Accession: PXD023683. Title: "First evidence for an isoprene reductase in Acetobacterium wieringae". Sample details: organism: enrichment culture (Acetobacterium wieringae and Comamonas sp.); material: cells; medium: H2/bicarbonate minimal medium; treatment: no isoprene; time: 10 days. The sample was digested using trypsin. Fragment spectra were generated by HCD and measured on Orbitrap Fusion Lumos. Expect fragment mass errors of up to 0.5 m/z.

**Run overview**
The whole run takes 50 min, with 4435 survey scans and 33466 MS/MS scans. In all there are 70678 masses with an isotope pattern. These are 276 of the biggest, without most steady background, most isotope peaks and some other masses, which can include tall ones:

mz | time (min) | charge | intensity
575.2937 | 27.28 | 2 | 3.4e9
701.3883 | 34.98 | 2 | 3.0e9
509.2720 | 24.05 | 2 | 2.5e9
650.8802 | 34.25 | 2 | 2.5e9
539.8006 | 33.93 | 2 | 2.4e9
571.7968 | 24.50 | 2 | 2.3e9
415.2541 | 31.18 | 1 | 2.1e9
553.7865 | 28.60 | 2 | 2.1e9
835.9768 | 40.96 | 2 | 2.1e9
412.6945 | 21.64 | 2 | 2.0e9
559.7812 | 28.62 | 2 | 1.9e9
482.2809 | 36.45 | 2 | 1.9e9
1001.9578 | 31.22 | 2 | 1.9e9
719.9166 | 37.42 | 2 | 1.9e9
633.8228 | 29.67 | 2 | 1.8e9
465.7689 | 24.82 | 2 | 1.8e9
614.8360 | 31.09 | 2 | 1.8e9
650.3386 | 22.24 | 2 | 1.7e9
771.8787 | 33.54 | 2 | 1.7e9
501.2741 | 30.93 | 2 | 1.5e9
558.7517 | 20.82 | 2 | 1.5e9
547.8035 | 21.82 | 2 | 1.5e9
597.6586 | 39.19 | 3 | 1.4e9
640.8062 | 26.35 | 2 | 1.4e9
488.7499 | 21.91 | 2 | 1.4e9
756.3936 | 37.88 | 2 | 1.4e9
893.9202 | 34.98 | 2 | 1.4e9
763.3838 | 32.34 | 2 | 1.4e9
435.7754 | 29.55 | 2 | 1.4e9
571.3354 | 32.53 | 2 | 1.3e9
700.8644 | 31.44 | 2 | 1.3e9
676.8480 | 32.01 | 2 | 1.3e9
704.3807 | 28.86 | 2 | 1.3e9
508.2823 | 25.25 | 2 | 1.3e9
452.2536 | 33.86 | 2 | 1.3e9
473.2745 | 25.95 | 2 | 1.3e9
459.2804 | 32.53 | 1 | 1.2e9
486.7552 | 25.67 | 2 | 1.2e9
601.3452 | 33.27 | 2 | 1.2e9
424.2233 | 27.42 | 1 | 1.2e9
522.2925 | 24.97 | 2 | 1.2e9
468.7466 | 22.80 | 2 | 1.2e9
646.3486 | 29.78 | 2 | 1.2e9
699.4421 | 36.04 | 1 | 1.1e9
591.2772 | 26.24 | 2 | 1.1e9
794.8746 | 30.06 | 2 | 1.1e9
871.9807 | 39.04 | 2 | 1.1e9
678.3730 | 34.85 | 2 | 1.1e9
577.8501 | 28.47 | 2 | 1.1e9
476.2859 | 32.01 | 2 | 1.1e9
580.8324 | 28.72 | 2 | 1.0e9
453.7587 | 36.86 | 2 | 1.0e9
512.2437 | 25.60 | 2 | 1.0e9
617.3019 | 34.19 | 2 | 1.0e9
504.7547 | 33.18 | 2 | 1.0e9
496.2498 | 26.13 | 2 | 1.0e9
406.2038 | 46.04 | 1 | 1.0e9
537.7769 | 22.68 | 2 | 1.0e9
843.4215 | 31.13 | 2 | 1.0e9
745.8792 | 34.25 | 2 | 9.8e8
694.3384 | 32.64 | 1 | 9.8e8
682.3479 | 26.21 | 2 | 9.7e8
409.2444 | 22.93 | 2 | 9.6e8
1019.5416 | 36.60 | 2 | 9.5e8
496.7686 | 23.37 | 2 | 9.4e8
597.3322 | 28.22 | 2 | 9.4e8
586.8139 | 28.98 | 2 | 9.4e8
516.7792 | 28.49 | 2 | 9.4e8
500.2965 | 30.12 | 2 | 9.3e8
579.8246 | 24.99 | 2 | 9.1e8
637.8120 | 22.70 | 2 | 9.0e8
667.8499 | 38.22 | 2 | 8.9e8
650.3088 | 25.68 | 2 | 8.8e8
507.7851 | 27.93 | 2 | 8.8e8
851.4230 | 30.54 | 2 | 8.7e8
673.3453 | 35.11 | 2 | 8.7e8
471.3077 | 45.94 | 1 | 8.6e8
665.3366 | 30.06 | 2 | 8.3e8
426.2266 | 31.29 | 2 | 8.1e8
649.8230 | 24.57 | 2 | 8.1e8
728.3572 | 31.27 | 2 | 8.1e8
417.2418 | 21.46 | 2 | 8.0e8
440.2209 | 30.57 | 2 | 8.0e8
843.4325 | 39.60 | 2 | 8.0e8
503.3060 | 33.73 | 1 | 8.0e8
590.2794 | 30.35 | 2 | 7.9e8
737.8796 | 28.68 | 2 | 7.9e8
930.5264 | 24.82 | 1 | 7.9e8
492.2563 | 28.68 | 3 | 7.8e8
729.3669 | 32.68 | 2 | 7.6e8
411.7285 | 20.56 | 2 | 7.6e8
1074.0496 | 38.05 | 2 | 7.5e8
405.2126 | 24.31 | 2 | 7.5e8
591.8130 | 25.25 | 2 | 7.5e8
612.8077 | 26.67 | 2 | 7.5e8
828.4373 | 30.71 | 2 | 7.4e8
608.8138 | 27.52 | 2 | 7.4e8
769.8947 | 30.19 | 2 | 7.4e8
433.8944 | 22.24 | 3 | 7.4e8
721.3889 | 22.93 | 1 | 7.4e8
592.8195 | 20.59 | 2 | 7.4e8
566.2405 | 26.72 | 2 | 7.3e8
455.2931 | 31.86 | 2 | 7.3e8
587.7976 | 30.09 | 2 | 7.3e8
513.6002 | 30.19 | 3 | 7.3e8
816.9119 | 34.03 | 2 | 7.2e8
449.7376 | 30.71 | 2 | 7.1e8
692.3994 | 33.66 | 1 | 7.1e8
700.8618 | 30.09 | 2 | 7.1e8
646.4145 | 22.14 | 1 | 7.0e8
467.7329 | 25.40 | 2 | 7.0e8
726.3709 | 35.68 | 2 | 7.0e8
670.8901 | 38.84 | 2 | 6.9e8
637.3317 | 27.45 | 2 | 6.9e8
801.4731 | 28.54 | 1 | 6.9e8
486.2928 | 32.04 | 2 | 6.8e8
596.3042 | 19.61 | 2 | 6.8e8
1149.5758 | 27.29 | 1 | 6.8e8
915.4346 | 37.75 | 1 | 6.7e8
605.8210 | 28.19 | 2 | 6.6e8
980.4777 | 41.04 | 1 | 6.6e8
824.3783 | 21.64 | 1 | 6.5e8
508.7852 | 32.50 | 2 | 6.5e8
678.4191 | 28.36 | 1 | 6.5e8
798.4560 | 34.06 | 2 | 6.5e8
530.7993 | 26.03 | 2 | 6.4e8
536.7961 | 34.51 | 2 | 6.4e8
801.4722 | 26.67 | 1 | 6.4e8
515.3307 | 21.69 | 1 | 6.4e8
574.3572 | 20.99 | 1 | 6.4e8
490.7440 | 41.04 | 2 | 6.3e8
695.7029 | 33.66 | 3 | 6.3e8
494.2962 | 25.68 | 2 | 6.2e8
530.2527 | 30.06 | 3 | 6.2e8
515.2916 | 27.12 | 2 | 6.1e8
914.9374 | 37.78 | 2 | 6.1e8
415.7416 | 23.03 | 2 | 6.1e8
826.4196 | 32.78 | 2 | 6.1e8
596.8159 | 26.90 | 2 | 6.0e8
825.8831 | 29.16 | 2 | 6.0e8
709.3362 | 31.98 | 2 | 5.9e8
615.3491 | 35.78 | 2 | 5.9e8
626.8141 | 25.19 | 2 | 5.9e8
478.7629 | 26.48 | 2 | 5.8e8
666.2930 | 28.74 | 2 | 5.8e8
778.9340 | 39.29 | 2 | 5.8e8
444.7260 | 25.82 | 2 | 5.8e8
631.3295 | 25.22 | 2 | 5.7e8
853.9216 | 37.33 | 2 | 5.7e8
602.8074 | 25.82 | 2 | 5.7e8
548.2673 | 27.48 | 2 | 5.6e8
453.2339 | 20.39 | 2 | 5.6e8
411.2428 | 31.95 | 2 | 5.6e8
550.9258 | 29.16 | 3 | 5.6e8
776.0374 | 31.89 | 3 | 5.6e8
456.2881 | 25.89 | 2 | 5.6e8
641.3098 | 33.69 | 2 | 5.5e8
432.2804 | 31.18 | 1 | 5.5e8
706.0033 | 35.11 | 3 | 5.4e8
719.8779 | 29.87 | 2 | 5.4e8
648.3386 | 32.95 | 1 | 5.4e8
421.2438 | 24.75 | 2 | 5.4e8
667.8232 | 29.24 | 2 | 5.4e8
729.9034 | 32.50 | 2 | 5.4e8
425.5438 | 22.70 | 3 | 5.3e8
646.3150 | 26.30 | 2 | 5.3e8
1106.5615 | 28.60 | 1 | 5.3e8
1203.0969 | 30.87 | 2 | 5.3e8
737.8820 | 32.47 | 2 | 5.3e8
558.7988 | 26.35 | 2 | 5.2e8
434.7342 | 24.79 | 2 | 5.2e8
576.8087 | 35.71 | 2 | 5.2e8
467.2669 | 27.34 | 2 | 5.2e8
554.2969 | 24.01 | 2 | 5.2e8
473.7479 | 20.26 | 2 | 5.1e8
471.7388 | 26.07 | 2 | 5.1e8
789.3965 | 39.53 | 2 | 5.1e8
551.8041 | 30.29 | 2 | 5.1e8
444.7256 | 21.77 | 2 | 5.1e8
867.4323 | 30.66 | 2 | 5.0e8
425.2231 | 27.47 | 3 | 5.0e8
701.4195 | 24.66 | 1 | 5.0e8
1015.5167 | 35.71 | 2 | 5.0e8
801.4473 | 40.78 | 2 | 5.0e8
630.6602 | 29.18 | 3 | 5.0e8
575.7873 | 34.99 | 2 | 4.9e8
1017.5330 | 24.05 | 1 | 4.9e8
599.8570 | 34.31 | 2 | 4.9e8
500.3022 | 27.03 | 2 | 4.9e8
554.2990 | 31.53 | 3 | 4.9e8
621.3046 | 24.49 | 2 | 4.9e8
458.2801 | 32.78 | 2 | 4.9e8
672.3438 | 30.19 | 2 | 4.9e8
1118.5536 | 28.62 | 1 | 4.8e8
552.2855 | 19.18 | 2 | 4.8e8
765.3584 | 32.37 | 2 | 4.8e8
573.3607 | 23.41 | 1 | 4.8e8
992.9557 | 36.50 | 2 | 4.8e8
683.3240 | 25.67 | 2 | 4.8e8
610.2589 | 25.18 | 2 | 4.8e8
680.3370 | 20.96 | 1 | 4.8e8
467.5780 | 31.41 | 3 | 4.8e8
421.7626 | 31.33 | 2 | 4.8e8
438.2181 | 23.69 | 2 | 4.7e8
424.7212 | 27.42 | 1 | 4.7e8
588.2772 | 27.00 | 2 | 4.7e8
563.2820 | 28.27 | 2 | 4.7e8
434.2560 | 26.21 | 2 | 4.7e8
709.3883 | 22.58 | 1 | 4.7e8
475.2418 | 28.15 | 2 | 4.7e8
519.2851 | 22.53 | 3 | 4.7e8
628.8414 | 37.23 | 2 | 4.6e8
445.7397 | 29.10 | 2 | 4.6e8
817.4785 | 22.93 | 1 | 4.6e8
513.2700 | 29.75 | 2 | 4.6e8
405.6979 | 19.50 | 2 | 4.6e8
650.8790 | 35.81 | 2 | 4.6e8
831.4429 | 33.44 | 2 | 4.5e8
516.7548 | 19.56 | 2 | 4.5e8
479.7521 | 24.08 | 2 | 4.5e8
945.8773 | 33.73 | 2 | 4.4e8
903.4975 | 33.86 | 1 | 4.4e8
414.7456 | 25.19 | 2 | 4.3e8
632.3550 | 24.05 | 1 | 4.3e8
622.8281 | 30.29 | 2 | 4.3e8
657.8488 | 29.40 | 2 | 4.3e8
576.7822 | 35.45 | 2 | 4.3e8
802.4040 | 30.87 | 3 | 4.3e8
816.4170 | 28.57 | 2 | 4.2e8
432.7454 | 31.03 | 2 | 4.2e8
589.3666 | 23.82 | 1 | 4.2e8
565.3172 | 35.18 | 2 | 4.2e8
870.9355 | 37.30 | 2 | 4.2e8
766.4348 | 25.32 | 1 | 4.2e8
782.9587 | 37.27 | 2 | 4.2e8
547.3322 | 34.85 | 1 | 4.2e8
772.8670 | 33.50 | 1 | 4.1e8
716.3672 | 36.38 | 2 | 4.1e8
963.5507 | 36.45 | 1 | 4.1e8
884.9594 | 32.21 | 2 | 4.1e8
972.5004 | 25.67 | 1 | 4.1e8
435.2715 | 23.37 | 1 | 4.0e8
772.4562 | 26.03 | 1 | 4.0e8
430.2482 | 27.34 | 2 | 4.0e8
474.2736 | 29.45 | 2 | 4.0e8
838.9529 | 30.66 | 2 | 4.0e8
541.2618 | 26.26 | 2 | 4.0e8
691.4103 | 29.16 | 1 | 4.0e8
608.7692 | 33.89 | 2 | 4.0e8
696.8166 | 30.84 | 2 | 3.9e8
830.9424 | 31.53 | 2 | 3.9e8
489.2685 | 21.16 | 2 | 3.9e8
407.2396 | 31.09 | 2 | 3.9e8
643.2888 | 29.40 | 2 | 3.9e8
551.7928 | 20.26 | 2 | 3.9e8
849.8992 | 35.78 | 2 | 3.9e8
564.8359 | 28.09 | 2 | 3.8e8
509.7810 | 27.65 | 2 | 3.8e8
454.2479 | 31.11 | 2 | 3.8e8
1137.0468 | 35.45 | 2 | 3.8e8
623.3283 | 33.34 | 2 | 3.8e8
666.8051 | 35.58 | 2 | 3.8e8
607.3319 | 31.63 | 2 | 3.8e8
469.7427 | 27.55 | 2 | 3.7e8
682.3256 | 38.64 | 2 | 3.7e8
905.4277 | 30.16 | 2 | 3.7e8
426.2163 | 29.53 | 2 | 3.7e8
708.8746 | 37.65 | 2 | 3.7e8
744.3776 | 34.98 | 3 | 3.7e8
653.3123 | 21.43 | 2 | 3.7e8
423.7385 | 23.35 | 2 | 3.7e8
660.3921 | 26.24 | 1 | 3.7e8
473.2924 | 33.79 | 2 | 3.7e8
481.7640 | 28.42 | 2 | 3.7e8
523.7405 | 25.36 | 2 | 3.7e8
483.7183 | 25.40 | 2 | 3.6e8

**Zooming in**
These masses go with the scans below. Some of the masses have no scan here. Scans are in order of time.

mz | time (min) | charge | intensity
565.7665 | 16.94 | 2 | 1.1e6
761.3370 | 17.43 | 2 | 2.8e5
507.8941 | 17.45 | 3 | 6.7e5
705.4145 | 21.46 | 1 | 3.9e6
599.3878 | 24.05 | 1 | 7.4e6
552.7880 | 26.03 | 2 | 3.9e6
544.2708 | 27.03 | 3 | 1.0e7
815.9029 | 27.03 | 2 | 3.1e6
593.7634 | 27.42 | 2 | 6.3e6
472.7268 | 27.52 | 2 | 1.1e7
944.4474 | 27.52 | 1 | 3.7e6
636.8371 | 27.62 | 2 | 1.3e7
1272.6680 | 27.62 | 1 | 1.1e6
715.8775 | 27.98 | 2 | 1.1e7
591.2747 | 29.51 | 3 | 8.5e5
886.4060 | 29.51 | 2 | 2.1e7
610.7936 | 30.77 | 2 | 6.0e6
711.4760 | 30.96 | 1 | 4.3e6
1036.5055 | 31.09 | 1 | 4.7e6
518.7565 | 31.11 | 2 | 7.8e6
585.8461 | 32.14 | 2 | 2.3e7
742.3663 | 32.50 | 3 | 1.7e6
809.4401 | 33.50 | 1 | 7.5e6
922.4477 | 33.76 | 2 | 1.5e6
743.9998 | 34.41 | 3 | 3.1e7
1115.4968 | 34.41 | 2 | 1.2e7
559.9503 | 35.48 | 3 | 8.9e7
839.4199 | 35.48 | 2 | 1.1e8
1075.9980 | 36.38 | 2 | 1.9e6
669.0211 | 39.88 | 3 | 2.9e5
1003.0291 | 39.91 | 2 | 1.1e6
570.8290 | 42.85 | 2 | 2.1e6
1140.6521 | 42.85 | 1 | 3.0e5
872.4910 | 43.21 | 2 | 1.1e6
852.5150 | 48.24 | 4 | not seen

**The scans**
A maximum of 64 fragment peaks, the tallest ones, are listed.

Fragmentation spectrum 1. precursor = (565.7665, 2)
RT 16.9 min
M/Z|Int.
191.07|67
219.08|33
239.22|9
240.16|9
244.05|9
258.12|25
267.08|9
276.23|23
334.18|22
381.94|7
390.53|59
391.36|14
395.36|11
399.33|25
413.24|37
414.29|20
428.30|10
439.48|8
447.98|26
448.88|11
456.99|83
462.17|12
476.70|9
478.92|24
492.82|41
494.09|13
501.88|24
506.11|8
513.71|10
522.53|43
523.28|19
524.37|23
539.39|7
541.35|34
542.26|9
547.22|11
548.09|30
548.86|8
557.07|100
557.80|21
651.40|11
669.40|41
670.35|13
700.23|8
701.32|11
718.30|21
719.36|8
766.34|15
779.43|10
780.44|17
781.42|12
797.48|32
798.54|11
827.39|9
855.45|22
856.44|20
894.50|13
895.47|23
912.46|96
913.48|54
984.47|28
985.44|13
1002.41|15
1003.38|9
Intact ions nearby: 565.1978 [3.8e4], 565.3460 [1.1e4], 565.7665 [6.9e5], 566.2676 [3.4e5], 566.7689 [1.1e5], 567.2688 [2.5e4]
Peptide: SMDQKQHEK [very high, 99%]
Fragment matches: a2 at 191.07, b2 at 219.08, y2 at 276.23, b3 at 334.18, y6 2+ at 399.33, y3 at 413.24, y7 2+ at 456.99, b4 at 462.17, b8 2+ at 492.82, y8 2+ at 522.53, y4-H2O at 523.28, y4 at 541.35, y4 isotope at 542.26, prec-H2O 2+ at 557.07, y5-H2O at 651.40, y5 at 669.40, y5 isotope at 670.35, b6-H2O at 700.23, b6-NH3 at 701.32, b6 at 718.30, b6 isotope at 719.36, y6-H2O at 779.43, y6-NH3 at 780.44, y6 at 797.48, y6 isotope at 798.54, a7 at 827.39, b7 at 855.45, y7-H2O at 894.50, y7-NH3 at 895.47, y7 at 912.46, y7 isotope at 913.48, b8 at 984.47, b8 isotope at 985.44

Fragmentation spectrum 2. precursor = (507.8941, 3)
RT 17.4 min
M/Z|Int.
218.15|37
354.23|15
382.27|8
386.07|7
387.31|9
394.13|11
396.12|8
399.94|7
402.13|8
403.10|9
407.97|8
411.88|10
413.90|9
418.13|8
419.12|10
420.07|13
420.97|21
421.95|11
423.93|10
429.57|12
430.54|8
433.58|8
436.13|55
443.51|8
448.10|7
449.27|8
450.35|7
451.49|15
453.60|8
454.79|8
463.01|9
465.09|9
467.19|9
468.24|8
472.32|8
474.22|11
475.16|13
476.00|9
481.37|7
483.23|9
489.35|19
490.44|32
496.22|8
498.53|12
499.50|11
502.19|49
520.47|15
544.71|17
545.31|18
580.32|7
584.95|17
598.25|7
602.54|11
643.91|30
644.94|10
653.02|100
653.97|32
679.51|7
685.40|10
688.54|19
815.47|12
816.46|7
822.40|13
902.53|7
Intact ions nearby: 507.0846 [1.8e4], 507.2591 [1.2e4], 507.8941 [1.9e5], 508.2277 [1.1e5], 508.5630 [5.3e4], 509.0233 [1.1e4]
Peptide: TDHEHSPDRNDAK [very high, 99%]
Fragment matches: y2 at 218.15, b3 or b6 2+ at 354.23, b7 2+ at 403.10, y11 3+ at 436.13, b4 at 483.23, prec-H2O 3+ at 502.19, y9 2+ at 520.47, y10 2+ at 584.95, b11 2+ at 653.02, b12 2+ at 688.54, y7 at 815.47, y7 isotope at 816.46, y8 at 902.53

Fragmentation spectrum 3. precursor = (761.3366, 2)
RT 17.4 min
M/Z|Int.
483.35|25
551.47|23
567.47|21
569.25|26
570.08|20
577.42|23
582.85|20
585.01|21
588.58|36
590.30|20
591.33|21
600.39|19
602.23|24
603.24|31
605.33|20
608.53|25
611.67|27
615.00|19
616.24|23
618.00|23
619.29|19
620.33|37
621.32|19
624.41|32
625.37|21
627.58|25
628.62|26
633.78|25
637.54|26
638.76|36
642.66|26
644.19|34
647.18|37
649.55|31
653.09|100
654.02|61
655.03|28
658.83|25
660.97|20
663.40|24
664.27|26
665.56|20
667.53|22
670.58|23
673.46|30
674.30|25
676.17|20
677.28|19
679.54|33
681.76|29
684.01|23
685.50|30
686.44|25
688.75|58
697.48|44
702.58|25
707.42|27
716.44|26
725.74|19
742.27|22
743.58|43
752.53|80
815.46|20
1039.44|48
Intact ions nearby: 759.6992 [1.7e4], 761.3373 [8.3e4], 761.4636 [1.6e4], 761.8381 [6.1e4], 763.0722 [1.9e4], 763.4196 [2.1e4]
The same neutral mass as scan 2, at another charge and at about the same time. Shared peaks include scan 2's b4, y7 and y10 2+.
Peptide: TDHEHSPDRNDAK [very high, 98%]
Fragment matches: b4 at 483.35, y10 2+ at 585.01, b5-H2O at 602.23, y5 at 603.24, b5 at 620.33, b5 isotope at 621.32, b6 at 707.42, prec-H2O 2+ at 752.53, y7 at 815.46, y9 at 1039.44

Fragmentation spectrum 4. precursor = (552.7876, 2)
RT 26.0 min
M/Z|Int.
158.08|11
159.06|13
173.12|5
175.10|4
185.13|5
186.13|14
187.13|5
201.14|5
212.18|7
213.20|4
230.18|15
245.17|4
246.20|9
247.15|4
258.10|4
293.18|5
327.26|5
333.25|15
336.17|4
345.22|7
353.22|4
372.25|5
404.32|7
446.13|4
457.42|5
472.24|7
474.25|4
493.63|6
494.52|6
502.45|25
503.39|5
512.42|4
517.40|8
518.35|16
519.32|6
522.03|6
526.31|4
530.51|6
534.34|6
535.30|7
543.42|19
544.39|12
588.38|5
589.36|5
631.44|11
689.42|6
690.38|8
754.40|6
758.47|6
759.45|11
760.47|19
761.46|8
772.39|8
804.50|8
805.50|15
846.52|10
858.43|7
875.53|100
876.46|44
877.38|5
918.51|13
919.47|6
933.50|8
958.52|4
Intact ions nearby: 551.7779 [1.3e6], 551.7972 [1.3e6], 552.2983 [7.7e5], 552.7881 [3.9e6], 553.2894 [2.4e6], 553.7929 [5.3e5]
Peptide: TKDEINAWK [very high, 99%]
Fragment matches: imm W at 159.06, b2-H2O at 212.18, b2 at 230.18, b3-H2O at 327.26, y2 at 333.25, b3 at 345.22, y3 at 404.32, b4 at 474.25, y8 2+ at 502.45, y4 at 518.35, y4 isotope at 519.32, y5 at 631.44, b7-H2O at 754.40, y6 at 760.47, y6 isotope at 761.46, b7 at 772.39, y7-NH3 at 858.43, y7 at 875.53, y7 isotope at 876.46, b8 at 958.52

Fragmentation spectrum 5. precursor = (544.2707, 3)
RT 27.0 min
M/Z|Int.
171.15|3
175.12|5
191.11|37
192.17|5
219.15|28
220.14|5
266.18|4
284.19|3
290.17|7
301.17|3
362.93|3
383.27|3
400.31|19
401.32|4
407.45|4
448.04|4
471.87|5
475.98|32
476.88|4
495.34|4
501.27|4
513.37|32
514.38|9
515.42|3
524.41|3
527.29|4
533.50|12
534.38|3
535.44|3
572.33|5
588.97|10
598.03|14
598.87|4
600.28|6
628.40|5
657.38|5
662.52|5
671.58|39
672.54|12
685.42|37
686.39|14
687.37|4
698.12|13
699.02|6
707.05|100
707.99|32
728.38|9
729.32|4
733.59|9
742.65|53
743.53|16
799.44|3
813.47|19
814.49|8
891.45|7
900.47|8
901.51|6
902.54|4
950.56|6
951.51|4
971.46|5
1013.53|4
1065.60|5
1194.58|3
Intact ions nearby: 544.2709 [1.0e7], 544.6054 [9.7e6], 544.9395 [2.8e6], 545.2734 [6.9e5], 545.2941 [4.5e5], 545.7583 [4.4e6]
Peptide: FAAFEDHKGDIPQR [very high, 99%]
Fragment matches: y1 at 175.12, a2 at 191.11, b2 at 219.15, b3 at 290.17, y3-NH3 at 383.27, y3 at 400.31, y3 isotope at 401.32, y7 2+ at 407.45, y8 2+ at 475.98, y4 at 513.37, y4 isotope at 514.38, y9 2+ at 533.50, y10-H2O 2+ at 588.97, y10 2+ at 598.03, y5 at 628.40, y11 2+ at 671.58, y6 at 685.42, y6 isotope at 686.39, y12-H2O 2+ at 698.12, y12 2+ at 707.05, y13-H2O 2+ at 733.59, y13 2+ at 742.65, y7 at 813.47, y7 isotope at 814.49, y8 at 950.56, y8 isotope at 951.51, y9 at 1065.60, y10 at 1194.58

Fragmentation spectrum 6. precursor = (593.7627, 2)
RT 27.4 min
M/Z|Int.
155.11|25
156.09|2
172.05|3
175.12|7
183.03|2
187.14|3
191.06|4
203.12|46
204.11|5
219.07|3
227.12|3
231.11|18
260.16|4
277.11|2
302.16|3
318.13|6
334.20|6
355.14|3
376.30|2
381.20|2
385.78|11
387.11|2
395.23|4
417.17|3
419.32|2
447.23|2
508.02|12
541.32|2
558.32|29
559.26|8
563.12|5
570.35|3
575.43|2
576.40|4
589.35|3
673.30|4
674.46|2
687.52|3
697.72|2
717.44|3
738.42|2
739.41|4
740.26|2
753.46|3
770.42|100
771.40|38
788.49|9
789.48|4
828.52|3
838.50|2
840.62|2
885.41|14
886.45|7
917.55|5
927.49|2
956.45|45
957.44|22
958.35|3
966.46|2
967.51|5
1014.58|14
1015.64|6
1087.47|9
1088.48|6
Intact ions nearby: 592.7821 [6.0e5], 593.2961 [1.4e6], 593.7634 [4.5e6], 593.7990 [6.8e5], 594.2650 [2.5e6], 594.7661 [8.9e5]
Peptide: VMADPDYGYR [very high, 99%]
Fragment matches: y1 at 175.12, a2 at 203.12, b2 at 231.11, b3 at 302.16, y6 2+ at 385.78, y3 at 395.23, b4 at 417.17, y4-NH3 at 541.32, y4 at 558.32, y4 isotope at 559.26, y5 at 673.30, y5 isotope at 674.46, y6 at 770.42, y6 isotope at 771.40, y7 at 885.41, y7 isotope at 886.45, y8 at 956.45, y8 isotope at 957.44, y9 at 1087.47, y9 isotope at 1088.48

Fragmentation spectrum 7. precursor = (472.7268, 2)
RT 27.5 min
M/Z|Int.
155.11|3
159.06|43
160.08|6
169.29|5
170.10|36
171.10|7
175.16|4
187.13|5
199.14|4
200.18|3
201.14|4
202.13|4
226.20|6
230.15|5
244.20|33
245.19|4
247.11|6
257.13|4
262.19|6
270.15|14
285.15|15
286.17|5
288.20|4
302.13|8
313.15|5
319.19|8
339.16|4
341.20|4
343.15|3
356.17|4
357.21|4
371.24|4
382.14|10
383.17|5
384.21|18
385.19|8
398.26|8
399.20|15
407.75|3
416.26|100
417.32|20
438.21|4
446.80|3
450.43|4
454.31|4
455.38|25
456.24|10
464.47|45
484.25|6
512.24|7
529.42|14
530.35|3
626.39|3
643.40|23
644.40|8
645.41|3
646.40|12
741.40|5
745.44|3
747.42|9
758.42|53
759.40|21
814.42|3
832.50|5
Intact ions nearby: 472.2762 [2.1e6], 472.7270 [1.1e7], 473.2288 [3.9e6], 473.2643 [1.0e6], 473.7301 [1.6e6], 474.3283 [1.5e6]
Peptide: WDNLPGDK [very high, 99%]
Fragment matches: y2-H2O at 244.20, y2 at 262.19, b2-NH3 at 285.15, b2 at 302.13, y3 at 319.19, b3-H2O or y4-H2O at 398.26, b3-NH3 at 399.20, y4 or b3 at 416.26, y5 at 529.42, y5 isotope at 530.35, y6 at 643.40, y6 isotope at 644.40, y7-NH3 at 741.40, y7 at 758.42, y7 isotope at 759.40

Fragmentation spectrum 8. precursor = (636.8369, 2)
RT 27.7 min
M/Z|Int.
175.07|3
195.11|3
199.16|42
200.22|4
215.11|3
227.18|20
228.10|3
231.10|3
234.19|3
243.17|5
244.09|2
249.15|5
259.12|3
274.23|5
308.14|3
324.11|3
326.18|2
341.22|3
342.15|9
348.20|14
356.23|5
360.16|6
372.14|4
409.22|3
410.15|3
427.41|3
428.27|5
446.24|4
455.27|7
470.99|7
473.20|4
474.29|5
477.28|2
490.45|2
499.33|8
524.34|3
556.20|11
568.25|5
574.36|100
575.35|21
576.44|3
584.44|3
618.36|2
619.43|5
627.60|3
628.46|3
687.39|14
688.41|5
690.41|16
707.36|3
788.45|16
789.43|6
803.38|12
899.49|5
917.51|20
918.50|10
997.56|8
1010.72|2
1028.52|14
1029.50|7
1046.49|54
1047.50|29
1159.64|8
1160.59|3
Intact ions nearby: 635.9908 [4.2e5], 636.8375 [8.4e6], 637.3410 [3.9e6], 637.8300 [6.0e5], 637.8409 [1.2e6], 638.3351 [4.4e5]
Peptide: IIEETIPEGGSK [very high, 99%]
Fragment matches: a2 at 199.16, b2 at 227.18, y2 at 234.19, y3-NH3 at 274.23, y4 at 348.20, b3 at 356.23, y5 at 477.28, y6-H2O at 556.20, b5-H2O at 568.25, y6 at 574.36, y6 isotope at 575.35, y7 at 687.39, y7 isotope at 688.41, y8 at 788.45, y8 isotope at 789.43, y9-H2O at 899.49, y9 at 917.51, y9 isotope at 918.50, y10-H2O at 1028.52, y10 at 1046.49, y10 isotope at 1047.50, y11 at 1159.64, y11 isotope at 1160.59

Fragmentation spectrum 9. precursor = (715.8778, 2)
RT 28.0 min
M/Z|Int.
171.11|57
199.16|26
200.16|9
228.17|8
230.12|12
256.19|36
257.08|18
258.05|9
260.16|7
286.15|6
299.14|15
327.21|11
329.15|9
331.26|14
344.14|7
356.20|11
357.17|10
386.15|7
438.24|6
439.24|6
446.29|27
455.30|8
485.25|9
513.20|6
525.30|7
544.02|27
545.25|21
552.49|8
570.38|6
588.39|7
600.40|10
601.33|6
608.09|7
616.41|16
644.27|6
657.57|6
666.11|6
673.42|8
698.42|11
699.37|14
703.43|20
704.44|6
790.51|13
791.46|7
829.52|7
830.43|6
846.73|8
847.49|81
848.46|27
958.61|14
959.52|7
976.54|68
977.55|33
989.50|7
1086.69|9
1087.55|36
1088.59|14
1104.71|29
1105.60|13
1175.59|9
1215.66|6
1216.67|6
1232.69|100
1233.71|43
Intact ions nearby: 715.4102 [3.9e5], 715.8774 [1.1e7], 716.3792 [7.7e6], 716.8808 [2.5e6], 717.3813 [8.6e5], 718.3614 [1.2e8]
Peptide: VVGAQEGSSAVDAIK [very high, 99%]
Fragment matches: a2 at 171.11, b2 at 199.16, a3 at 228.17, b3 at 256.19, y2 at 260.16, a4 at 299.14, b4 at 327.21, y3 at 331.26, b5-NH3 at 438.24, y4 at 446.29, b5 at 455.30, y11-H2O 2+ at 544.02, y12 2+ at 588.39, y6 at 616.41, y7 at 703.43, y7 isotope at 704.44, y8 at 790.51, y8 isotope at 791.46, y9-H2O at 829.52, y9 at 847.49, y9 isotope at 848.46, y10-H2O at 958.61, y10 at 976.54, y10 isotope at 977.55, y11-NH3 at 1087.55, y11-NH3 isotope at 1088.59, y11 at 1104.71, y11 isotope at 1105.60, y12 at 1175.59, y13-NH3 at 1215.66, y13 at 1232.69, y13 isotope at 1233.71

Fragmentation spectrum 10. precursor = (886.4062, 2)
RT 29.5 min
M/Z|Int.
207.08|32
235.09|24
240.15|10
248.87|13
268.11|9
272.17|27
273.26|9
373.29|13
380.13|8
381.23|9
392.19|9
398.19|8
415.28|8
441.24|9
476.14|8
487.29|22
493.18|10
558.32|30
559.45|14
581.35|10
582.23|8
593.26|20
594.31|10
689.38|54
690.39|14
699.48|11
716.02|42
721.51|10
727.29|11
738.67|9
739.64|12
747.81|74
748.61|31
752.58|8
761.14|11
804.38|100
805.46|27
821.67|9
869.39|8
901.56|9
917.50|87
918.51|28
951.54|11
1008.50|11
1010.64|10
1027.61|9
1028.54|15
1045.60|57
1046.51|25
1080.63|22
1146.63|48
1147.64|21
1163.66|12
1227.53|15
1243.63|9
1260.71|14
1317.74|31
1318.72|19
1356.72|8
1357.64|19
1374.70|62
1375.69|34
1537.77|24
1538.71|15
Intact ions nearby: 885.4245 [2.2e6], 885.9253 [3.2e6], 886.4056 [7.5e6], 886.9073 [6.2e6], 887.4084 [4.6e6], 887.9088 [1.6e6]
Peptide: AYYGGNTQIDMANTPR [very high, 99%]
Fragment matches: a2 at 207.08, b2 at 235.09, y2 at 272.17, y3 at 373.29, b3-H2O at 380.13, b3-NH3 at 381.23, b3 at 398.19, y4 at 487.29, y5 at 558.32, y5 isotope at 559.45, y6 at 689.38, y6 isotope at 690.39, b7 at 727.29, y7 at 804.38, y7 isotope at 805.46, y8 at 917.50, y8 isotope at 918.51, b9-NH3 at 951.54, y9-NH3 at 1028.54, y9 at 1045.60, y9 isotope at 1046.51, y10 at 1146.63, y10 isotope at 1147.64, y11-NH3 at 1243.63, y11 at 1260.71, y12 at 1317.74, y12 isotope at 1318.72, y13-H2O at 1356.72, y13-NH3 at 1357.64, y13 at 1374.70, y13 isotope at 1375.69, y14 at 1537.77, y14 isotope at 1538.71

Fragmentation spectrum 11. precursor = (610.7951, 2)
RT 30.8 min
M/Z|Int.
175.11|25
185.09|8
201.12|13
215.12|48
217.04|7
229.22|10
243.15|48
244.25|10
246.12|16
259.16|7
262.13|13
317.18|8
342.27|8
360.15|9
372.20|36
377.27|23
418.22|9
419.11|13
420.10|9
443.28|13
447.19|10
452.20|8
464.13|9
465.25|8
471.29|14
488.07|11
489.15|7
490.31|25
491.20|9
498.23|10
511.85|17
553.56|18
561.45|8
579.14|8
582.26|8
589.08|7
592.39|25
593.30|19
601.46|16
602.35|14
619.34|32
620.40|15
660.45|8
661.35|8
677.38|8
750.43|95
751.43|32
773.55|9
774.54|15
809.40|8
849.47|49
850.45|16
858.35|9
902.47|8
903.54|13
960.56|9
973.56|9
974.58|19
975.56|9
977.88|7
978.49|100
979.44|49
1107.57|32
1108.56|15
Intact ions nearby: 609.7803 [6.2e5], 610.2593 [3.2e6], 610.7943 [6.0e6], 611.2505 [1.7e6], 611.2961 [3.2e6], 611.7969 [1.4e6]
Peptide: LEEVMEISDR [very high, 99%]
Fragment matches: y1 at 175.11, a2 at 215.12, b2 at 243.15, y3-NH3 at 360.15, b3 at 372.20, y3 at 377.27, a4 at 443.28, b4 at 471.29, y4 at 490.31, y4 isotope at 491.20, y5 at 619.34, y5 isotope at 620.40, y6 at 750.43, y6 isotope at 751.43, y7 at 849.47, y7 isotope at 850.45, a8 at 903.54, y8 at 978.49, y8 isotope at 979.44, y9 at 1107.57, y9 isotope at 1108.56

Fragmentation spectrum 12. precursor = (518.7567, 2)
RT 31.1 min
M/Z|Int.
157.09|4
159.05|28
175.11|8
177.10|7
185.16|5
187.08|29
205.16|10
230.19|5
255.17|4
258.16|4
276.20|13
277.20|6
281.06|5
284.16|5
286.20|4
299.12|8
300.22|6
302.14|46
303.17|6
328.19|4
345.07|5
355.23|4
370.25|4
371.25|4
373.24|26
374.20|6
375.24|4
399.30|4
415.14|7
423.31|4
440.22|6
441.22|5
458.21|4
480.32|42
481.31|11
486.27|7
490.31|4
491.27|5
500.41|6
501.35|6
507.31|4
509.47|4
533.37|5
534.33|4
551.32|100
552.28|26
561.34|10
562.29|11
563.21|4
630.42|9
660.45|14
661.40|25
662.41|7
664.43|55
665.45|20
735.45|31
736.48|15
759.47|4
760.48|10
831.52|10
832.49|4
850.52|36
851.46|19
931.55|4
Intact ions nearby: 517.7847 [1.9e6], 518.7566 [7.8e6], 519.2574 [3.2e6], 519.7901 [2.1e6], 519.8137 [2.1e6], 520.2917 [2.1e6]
Peptide: DADALAGTFR [very high, 99%]
Fragment matches: y1-H2O at 157.09, a2 at 159.05, y1 at 175.11, b2 at 187.08, y5 2+ at 276.20, b3-H2O at 284.16, b3 at 302.14, b4-H2O at 355.23, b4 at 373.24, b4 isotope at 374.20, y3 at 423.31, y4 at 480.32, y4 isotope at 481.31, b5 at 486.27, y5-H2O at 533.37, y5 at 551.32, y5 isotope at 552.28, y6 at 664.43, y6 isotope at 665.45, y7 at 735.45, y7 isotope at 736.48, y8 at 850.52, y8 isotope at 851.46

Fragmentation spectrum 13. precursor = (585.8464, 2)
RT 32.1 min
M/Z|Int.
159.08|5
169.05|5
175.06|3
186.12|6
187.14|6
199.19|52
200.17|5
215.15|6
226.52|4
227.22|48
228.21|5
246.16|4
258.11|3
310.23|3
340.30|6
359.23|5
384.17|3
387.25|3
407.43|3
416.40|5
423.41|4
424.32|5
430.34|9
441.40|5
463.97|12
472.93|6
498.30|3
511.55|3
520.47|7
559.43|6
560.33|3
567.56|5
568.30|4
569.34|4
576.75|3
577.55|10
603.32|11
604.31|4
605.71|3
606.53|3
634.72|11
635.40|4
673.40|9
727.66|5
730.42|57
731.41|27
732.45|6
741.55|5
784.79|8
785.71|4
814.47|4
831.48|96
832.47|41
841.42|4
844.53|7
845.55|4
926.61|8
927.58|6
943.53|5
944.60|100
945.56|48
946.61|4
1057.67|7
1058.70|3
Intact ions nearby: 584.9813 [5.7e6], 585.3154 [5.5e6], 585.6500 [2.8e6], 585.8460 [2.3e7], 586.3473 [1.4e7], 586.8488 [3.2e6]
Peptide: LLLTGNEAIAR [very high, 99%]
Fragment matches: y1 at 175.06, a2 at 199.19, b2 at 227.22, y2 at 246.16, b3 at 340.30, y3 at 359.23, b4-H2O at 423.41, y4 at 430.34, b4 at 441.40, y9-H2O 2+ at 463.97, b5 at 498.30, y5 at 559.43, y5 isotope at 560.33, y6 at 673.40, y7 at 730.42, y7 isotope at 731.41, b7 at 741.55, y8-NH3 at 814.47, y8 at 831.48, y8 isotope at 832.47, y9-H2O at 926.61, y9 at 944.60, y9 isotope at 945.56, y10 at 1057.67, y10 isotope at 1058.70

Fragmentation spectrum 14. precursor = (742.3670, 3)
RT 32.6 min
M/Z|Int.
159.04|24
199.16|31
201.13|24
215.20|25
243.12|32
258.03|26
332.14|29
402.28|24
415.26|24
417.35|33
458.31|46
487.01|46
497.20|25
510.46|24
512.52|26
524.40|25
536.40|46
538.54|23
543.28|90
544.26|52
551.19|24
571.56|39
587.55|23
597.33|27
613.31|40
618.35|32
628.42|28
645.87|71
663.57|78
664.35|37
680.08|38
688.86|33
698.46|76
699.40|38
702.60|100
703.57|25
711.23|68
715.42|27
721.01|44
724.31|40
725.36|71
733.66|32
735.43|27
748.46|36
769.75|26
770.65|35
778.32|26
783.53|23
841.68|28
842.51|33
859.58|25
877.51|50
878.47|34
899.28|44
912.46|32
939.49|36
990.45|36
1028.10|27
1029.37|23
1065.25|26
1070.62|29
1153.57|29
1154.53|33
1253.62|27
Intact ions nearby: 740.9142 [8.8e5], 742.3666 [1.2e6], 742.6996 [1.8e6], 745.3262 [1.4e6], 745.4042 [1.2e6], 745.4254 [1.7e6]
Peptide: TGN[Deamidated]GVLEIDPYSHAAGVPNQGK [very low, 25%]
Fragment matches: b2 at 159.04, y3 at 332.14, a5 at 402.28, y11-H2O 2+ at 524.40, y5 or b6 at 543.28, y13 2+ at 663.57, y14 2+ at 721.01, y8 at 770.65, b16-H2O 2+ at 783.53

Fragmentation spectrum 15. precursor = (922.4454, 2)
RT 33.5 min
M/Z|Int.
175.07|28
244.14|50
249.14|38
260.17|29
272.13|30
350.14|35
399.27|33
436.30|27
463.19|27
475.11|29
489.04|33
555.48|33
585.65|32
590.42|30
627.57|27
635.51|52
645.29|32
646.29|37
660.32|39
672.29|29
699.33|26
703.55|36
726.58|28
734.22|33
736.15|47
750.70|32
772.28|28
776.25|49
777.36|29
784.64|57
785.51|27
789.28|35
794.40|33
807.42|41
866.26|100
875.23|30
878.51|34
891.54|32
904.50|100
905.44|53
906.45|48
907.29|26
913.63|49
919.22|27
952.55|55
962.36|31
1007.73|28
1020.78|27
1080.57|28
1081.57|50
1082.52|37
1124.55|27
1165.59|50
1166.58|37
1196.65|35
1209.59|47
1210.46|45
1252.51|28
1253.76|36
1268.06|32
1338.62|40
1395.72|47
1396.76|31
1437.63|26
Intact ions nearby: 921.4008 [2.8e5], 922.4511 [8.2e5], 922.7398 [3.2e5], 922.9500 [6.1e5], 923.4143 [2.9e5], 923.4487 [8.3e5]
Peptide: IYTAGEKEYEAWLDR [very high, 99%]
Fragment matches: y1 at 175.07, a2 at 249.14, b2-NH3 at 260.17, a3 at 350.14, b6 at 635.51, y5 at 660.32, y12 2+ at 734.22, y6-NH3 at 772.28, y13 2+ at 784.64, y6 at 789.28, y14 2+ at 866.26, prec-H2O 2+ at 913.63, y7 at 952.55, y8 at 1081.57, y8 isotope at 1082.52, y9 at 1209.59, y9 isotope at 1210.46, y10 at 1338.62, y11 at 1395.72, y11 isotope at 1396.76

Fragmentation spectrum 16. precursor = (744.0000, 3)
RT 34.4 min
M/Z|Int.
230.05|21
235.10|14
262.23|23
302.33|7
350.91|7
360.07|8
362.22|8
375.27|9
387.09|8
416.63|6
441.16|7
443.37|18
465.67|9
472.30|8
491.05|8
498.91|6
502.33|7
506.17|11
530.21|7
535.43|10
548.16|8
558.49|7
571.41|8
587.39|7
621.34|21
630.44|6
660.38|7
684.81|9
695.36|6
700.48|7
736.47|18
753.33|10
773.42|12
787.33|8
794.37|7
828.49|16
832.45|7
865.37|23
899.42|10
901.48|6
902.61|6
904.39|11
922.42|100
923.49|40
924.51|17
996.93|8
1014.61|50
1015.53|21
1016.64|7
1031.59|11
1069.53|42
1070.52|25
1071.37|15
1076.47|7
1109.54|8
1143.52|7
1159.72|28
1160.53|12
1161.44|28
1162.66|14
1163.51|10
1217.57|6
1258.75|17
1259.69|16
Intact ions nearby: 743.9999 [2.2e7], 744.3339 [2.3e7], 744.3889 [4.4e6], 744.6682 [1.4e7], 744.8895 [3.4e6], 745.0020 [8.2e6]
Peptide: LKEAEEAGADFFGEDDMIDK [very high, 99%]
Fragment matches: y2 at 262.23, b6 2+ at 350.91, y3 at 375.27, b10-H2O 2+ at 498.91, y4 at 506.17, y9 2+ at 535.43, b5 at 571.41, y5 at 621.34, b6 at 700.48, y6 at 736.47, b8 at 828.49, y7 at 865.37, b9 at 899.42, y8-H2O at 904.39, y8 at 922.42, y8 isotope at 923.49, b10 at 1014.61, b10 isotope at 1015.53, y9 at 1069.53, y9 isotope at 1070.52, b11-H2O at 1143.52

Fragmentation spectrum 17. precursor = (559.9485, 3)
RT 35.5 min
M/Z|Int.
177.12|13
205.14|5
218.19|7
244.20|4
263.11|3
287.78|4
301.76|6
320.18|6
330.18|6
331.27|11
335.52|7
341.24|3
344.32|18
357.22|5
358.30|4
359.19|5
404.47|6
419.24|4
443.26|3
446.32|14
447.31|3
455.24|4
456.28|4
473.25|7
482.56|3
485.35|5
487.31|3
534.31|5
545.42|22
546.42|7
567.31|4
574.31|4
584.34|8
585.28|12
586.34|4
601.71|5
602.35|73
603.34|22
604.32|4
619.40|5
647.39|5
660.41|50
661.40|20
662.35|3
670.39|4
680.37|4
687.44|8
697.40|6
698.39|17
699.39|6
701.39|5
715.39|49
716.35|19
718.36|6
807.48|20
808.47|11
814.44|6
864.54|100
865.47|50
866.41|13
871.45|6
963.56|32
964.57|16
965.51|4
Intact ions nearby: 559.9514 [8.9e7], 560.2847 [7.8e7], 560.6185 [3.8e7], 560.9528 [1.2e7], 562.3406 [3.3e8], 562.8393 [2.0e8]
Peptide: DDKNEIVGFDVDLAK [very high, 99%]
Fragment matches: y2 at 218.19, y3 at 331.27, b3-H2O at 341.24, b3 at 359.19, y7 2+ at 404.47, y4 at 446.32, y4 isotope at 447.31, b4-H2O at 455.24, b4 at 473.25, y5 at 545.42, y5 isotope at 546.42, b10 2+ at 567.31, b5-H2O at 584.34, b5-NH3 at 585.28, b5-NH3 isotope at 586.34, b5 at 602.35, y6 at 660.41, y6 isotope at 661.40, b6-H2O at 697.40, b6-NH3 at 698.39, b6-NH3 isotope at 699.39, b6 at 715.39, b6 isotope at 716.35, y7 at 807.48, y7 isotope at 808.47, b7 at 814.44, y8 at 864.54, y8 isotope at 865.47, b8 at 871.45, y9 at 963.56, y9 isotope at 964.57

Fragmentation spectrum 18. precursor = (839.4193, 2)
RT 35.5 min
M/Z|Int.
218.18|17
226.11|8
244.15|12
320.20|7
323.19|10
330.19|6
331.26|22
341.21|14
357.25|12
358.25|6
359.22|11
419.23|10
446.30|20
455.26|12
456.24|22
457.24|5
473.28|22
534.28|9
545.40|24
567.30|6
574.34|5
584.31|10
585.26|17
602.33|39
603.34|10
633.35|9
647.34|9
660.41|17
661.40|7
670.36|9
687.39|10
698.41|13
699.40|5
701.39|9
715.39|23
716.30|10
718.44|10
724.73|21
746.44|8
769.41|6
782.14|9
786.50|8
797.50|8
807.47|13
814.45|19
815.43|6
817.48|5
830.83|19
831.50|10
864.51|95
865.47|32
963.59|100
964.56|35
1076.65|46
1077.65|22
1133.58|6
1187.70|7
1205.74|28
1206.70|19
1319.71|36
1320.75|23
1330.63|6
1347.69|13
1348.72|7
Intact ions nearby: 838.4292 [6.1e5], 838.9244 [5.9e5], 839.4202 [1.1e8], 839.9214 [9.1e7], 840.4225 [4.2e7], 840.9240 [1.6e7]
Same neutral mass as scan 17, at another charge and at about the same time. The peaks in common include that scan's b10 2+, y2, y4, y5, y6, y7, y8 and y9.
Peptide: DDKNEIVGFDVDLAK [very high, 99%]
Fragment matches: y2 at 218.18, y3 or a3 at 331.26, b3-H2O at 341.21, b3 at 359.22, y4 at 446.30, b4-H2O at 455.26, b4-NH3 at 456.24, b4-NH3 isotope at 457.24, b4 at 473.28, y5 at 545.40, b10 2+ at 567.30, a5 at 574.34, b5-H2O at 584.31, b5-NH3 at 585.26, b5 at 602.33, b5 isotope at 603.34, y6 at 660.41, y6 isotope at 661.40, a6 at 687.39, b6-NH3 at 698.41, b6-NH3 isotope at 699.40, b6 at 715.39, b6 isotope at 716.30, y13 2+ at 724.73, y14 2+ at 782.14, a7 at 786.50, b7-NH3 at 797.50, y7 at 807.47, b7 at 814.45, b7 isotope at 815.43, y8 at 864.51, y8 isotope at 865.47, y9 at 963.59, y9 isotope at 964.56, y10 at 1076.65, y10 isotope at 1077.65, b10 at 1133.58, y11-H2O at 1187.70, y11 at 1205.74, y11 isotope at 1206.70, y12 at 1319.71, y12 isotope at 1320.75, b12-NH3 at 1330.63, b12 at 1347.69, b12 isotope at 1348.72

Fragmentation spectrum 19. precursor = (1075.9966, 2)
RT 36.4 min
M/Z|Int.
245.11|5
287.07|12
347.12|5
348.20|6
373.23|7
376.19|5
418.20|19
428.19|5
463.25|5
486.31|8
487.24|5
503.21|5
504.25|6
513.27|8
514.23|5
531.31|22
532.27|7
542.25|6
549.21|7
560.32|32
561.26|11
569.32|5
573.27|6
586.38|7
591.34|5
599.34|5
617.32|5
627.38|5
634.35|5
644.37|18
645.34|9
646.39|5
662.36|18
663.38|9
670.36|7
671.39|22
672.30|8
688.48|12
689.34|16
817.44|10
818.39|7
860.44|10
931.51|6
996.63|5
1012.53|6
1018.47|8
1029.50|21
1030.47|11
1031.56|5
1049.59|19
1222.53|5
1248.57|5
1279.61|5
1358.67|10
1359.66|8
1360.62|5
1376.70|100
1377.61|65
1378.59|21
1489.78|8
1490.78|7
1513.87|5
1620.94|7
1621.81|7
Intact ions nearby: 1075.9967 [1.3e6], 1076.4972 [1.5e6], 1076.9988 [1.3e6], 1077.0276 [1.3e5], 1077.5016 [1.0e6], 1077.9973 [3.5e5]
Peptide: ASQMIMIPGGFSAGDQPN[Deamidated]GSGK [very high, 98%]
Fragment matches: b3 at 287.07, y4 at 348.20, b4 at 418.20, y5 at 463.25, b5-H2O at 513.27, b5 at 531.31, b5 isotope at 532.27, y6-H2O at 542.25, y6 at 560.32, y6 isotope at 561.26, a6 at 634.35, b6-H2O at 644.37, b6 at 662.36, b6 isotope at 663.38, y7-H2O at 670.36, y7-NH3 at 671.39, y7-NH3 isotope at 672.30, y7 at 688.48, y9 at 860.44, y10 at 931.51, y11 at 1018.47, y13 at 1222.53, y14 at 1279.61, y15-H2O at 1358.67, y15 at 1376.70, y15 isotope at 1377.61, y16 at 1489.78, y16 isotope at 1490.78

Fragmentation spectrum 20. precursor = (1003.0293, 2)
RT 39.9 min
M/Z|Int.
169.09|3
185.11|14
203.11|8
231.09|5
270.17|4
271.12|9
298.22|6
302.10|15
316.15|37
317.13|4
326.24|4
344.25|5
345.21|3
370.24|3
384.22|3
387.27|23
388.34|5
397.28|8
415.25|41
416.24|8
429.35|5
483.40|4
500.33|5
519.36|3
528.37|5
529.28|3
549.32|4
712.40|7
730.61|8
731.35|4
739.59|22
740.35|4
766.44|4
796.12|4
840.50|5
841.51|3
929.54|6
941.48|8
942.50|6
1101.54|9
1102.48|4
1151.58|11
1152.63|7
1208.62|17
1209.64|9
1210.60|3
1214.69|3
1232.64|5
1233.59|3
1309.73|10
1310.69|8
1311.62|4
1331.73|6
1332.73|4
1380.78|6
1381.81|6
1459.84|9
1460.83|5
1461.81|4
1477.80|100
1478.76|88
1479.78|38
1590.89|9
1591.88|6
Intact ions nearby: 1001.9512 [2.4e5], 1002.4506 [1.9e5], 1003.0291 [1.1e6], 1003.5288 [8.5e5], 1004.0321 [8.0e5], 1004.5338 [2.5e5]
Peptide: IAMVIPATGPLTQYGDMVK [very high, 99%]
Fragment matches: b2 at 185.11, b3-H2O at 298.22, b3 at 316.15, a4 at 387.27, b4-H2O at 397.28, b4 at 415.25, b4 isotope at 416.24, a5 at 500.33, b5 at 528.37, y5 at 549.32, y6 at 712.40, y14-H2O 2+ at 730.61, y14 2+ at 739.59, y15 2+ at 796.12, y7 at 840.50, y7 isotope at 841.51, y8 at 941.48, y8 isotope at 942.50, y10 at 1151.58, y10 isotope at 1152.63, y11 at 1208.62, y11 isotope at 1209.64, y12 at 1309.73, y12 isotope at 1310.69, y13 at 1380.78, y13 isotope at 1381.81, y14-H2O at 1459.84, y14 at 1477.80, y14 isotope at 1478.76, y15 at 1590.89, y15 isotope at 1591.88

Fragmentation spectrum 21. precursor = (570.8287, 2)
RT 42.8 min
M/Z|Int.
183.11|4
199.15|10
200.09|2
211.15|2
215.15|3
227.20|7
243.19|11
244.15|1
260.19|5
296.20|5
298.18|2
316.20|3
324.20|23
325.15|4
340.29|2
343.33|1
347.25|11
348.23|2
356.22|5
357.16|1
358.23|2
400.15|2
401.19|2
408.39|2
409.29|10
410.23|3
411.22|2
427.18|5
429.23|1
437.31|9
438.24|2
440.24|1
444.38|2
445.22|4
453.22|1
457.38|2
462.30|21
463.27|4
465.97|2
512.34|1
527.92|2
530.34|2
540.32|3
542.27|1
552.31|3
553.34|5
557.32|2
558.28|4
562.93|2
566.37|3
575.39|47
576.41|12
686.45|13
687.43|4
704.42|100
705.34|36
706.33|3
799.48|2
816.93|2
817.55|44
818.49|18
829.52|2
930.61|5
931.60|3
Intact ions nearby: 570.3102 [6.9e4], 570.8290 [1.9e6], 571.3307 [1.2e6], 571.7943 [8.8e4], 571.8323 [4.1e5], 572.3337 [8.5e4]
Peptide: [Gln->pyro-Glu]-QVLLEIDSLK [very high, 99%]
Fragment matches: a2 at 183.11, b2 at 211.15, y2-NH3 at 243.19, y2 at 260.19, a3 at 296.20, b3 at 324.20, y3 at 347.25, a4 or y7 2+ at 409.29, b4 at 437.31, b4 isotope at 438.24, y4-NH3 at 445.22, y4 at 462.30, y4 isotope at 463.27, y8 2+ at 465.97, y5-NH3 at 558.28, b5 at 566.37, y5 at 575.39, y5 isotope at 576.41, y6-H2O at 686.45, y6 at 704.42, y6 isotope at 705.34, y7 at 817.55, y7 isotope at 818.49, y8 at 930.61, y8 isotope at 931.60

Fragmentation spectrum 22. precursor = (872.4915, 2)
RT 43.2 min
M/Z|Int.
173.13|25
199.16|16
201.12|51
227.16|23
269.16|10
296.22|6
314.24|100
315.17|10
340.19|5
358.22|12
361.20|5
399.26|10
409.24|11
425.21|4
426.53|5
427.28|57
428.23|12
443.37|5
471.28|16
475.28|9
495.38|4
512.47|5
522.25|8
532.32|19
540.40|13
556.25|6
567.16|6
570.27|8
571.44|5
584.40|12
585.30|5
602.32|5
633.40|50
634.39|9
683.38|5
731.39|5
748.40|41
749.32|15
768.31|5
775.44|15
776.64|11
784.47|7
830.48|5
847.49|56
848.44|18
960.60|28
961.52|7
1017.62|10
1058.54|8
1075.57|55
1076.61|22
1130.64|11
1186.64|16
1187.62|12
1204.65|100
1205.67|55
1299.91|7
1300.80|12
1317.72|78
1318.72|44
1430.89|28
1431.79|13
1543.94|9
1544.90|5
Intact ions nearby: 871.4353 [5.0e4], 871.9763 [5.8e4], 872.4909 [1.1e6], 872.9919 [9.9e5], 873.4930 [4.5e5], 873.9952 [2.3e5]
Peptide: SILLIEDIVDTGNTLK [very high, 99%]
Fragment matches: a2 at 173.13, b2 at 201.12, b3-H2O at 296.22, b3 at 314.24, y3 at 361.20, a4 at 399.26, b4-H2O at 409.24, b4 at 427.28, b4 isotope at 428.23, y4 at 475.28, a5 at 512.47, b5-H2O at 522.25, y5 at 532.32, b5 at 540.40, y6 at 633.40, y6 isotope at 634.39, y7-NH3 at 731.39, y7 at 748.40, y7 isotope at 749.32, b7 at 784.47, y8-NH3 at 830.48, y8 at 847.49, y8 isotope at 848.44, y9 at 960.60, y9 isotope at 961.52, y10-NH3 at 1058.54, y10 at 1075.57, y10 isotope at 1076.61, y11-H2O at 1186.64, y11 at 1204.65, y11 isotope at 1205.67, y12 at 1317.72, y12 isotope at 1318.72, y13 at 1430.89, y13 isotope at 1431.79, y14 at 1543.94, y14 isotope at 1544.90

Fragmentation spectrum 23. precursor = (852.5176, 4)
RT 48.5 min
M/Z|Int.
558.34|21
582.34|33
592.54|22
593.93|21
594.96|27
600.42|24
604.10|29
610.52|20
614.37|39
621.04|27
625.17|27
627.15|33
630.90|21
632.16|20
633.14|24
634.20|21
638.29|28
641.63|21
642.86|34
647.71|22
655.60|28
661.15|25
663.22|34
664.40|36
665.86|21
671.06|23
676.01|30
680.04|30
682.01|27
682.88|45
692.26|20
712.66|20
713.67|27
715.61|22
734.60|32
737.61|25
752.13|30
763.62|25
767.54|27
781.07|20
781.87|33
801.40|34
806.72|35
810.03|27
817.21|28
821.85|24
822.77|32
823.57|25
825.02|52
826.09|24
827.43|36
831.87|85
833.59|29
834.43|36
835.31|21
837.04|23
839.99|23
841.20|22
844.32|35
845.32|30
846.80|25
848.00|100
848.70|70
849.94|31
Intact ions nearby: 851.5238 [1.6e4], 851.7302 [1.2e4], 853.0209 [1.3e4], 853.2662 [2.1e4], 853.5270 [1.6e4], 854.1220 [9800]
Peptide: no reliable match

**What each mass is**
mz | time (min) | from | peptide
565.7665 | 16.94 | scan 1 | SMDQKQHEK
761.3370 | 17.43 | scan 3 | TDHEHSPDRNDAK
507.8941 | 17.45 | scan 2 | TDHEHSPDRNDAK
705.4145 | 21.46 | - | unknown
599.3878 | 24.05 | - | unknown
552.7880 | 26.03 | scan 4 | TKDEINAWK
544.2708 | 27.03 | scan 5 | FAAFEDHKGDIPQR
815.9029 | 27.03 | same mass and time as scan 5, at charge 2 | FAAFEDHKGDIPQR
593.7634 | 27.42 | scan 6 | VMADPDYGYR
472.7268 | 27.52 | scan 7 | WDNLPGDK
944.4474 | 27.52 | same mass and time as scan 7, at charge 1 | WDNLPGDK
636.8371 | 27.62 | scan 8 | IIEETIPEGGSK
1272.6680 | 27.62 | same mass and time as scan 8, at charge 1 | IIEETIPEGGSK
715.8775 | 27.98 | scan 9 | VVGAQEGSSAVDAIK
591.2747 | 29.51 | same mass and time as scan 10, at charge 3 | AYYGGNTQIDMANTPR
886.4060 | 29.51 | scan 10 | AYYGGNTQIDMANTPR
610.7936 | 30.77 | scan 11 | LEEVMEISDR
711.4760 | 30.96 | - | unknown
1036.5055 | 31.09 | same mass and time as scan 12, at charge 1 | DADALAGTFR
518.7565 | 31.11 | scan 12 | DADALAGTFR
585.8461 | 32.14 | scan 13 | LLLTGNEAIAR
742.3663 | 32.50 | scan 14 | TGN[Deamidated]GVLEIDPYSHAAGVPNQGK (only a guess)
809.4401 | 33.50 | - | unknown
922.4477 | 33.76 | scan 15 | IYTAGEKEYEAWLDR
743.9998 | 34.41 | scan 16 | LKEAEEAGADFFGEDDMIDK
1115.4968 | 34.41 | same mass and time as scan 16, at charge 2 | LKEAEEAGADFFGEDDMIDK
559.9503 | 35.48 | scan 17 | DDKNEIVGFDVDLAK
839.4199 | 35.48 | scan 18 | DDKNEIVGFDVDLAK
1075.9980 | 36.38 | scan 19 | ASQMIMIPGGFSAGDQPN[Deamidated]GSGK
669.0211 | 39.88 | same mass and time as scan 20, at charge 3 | IAMVIPATGPLTQYGDMVK
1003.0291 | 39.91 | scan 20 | IAMVIPATGPLTQYGDMVK
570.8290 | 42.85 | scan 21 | [Gln->pyro-Glu]-QVLLEIDSLK
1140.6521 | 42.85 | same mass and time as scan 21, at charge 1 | [Gln->pyro-Glu]-QVLLEIDSLK
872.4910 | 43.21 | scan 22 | SILLIEDIVDTGNTLK
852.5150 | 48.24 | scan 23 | unknown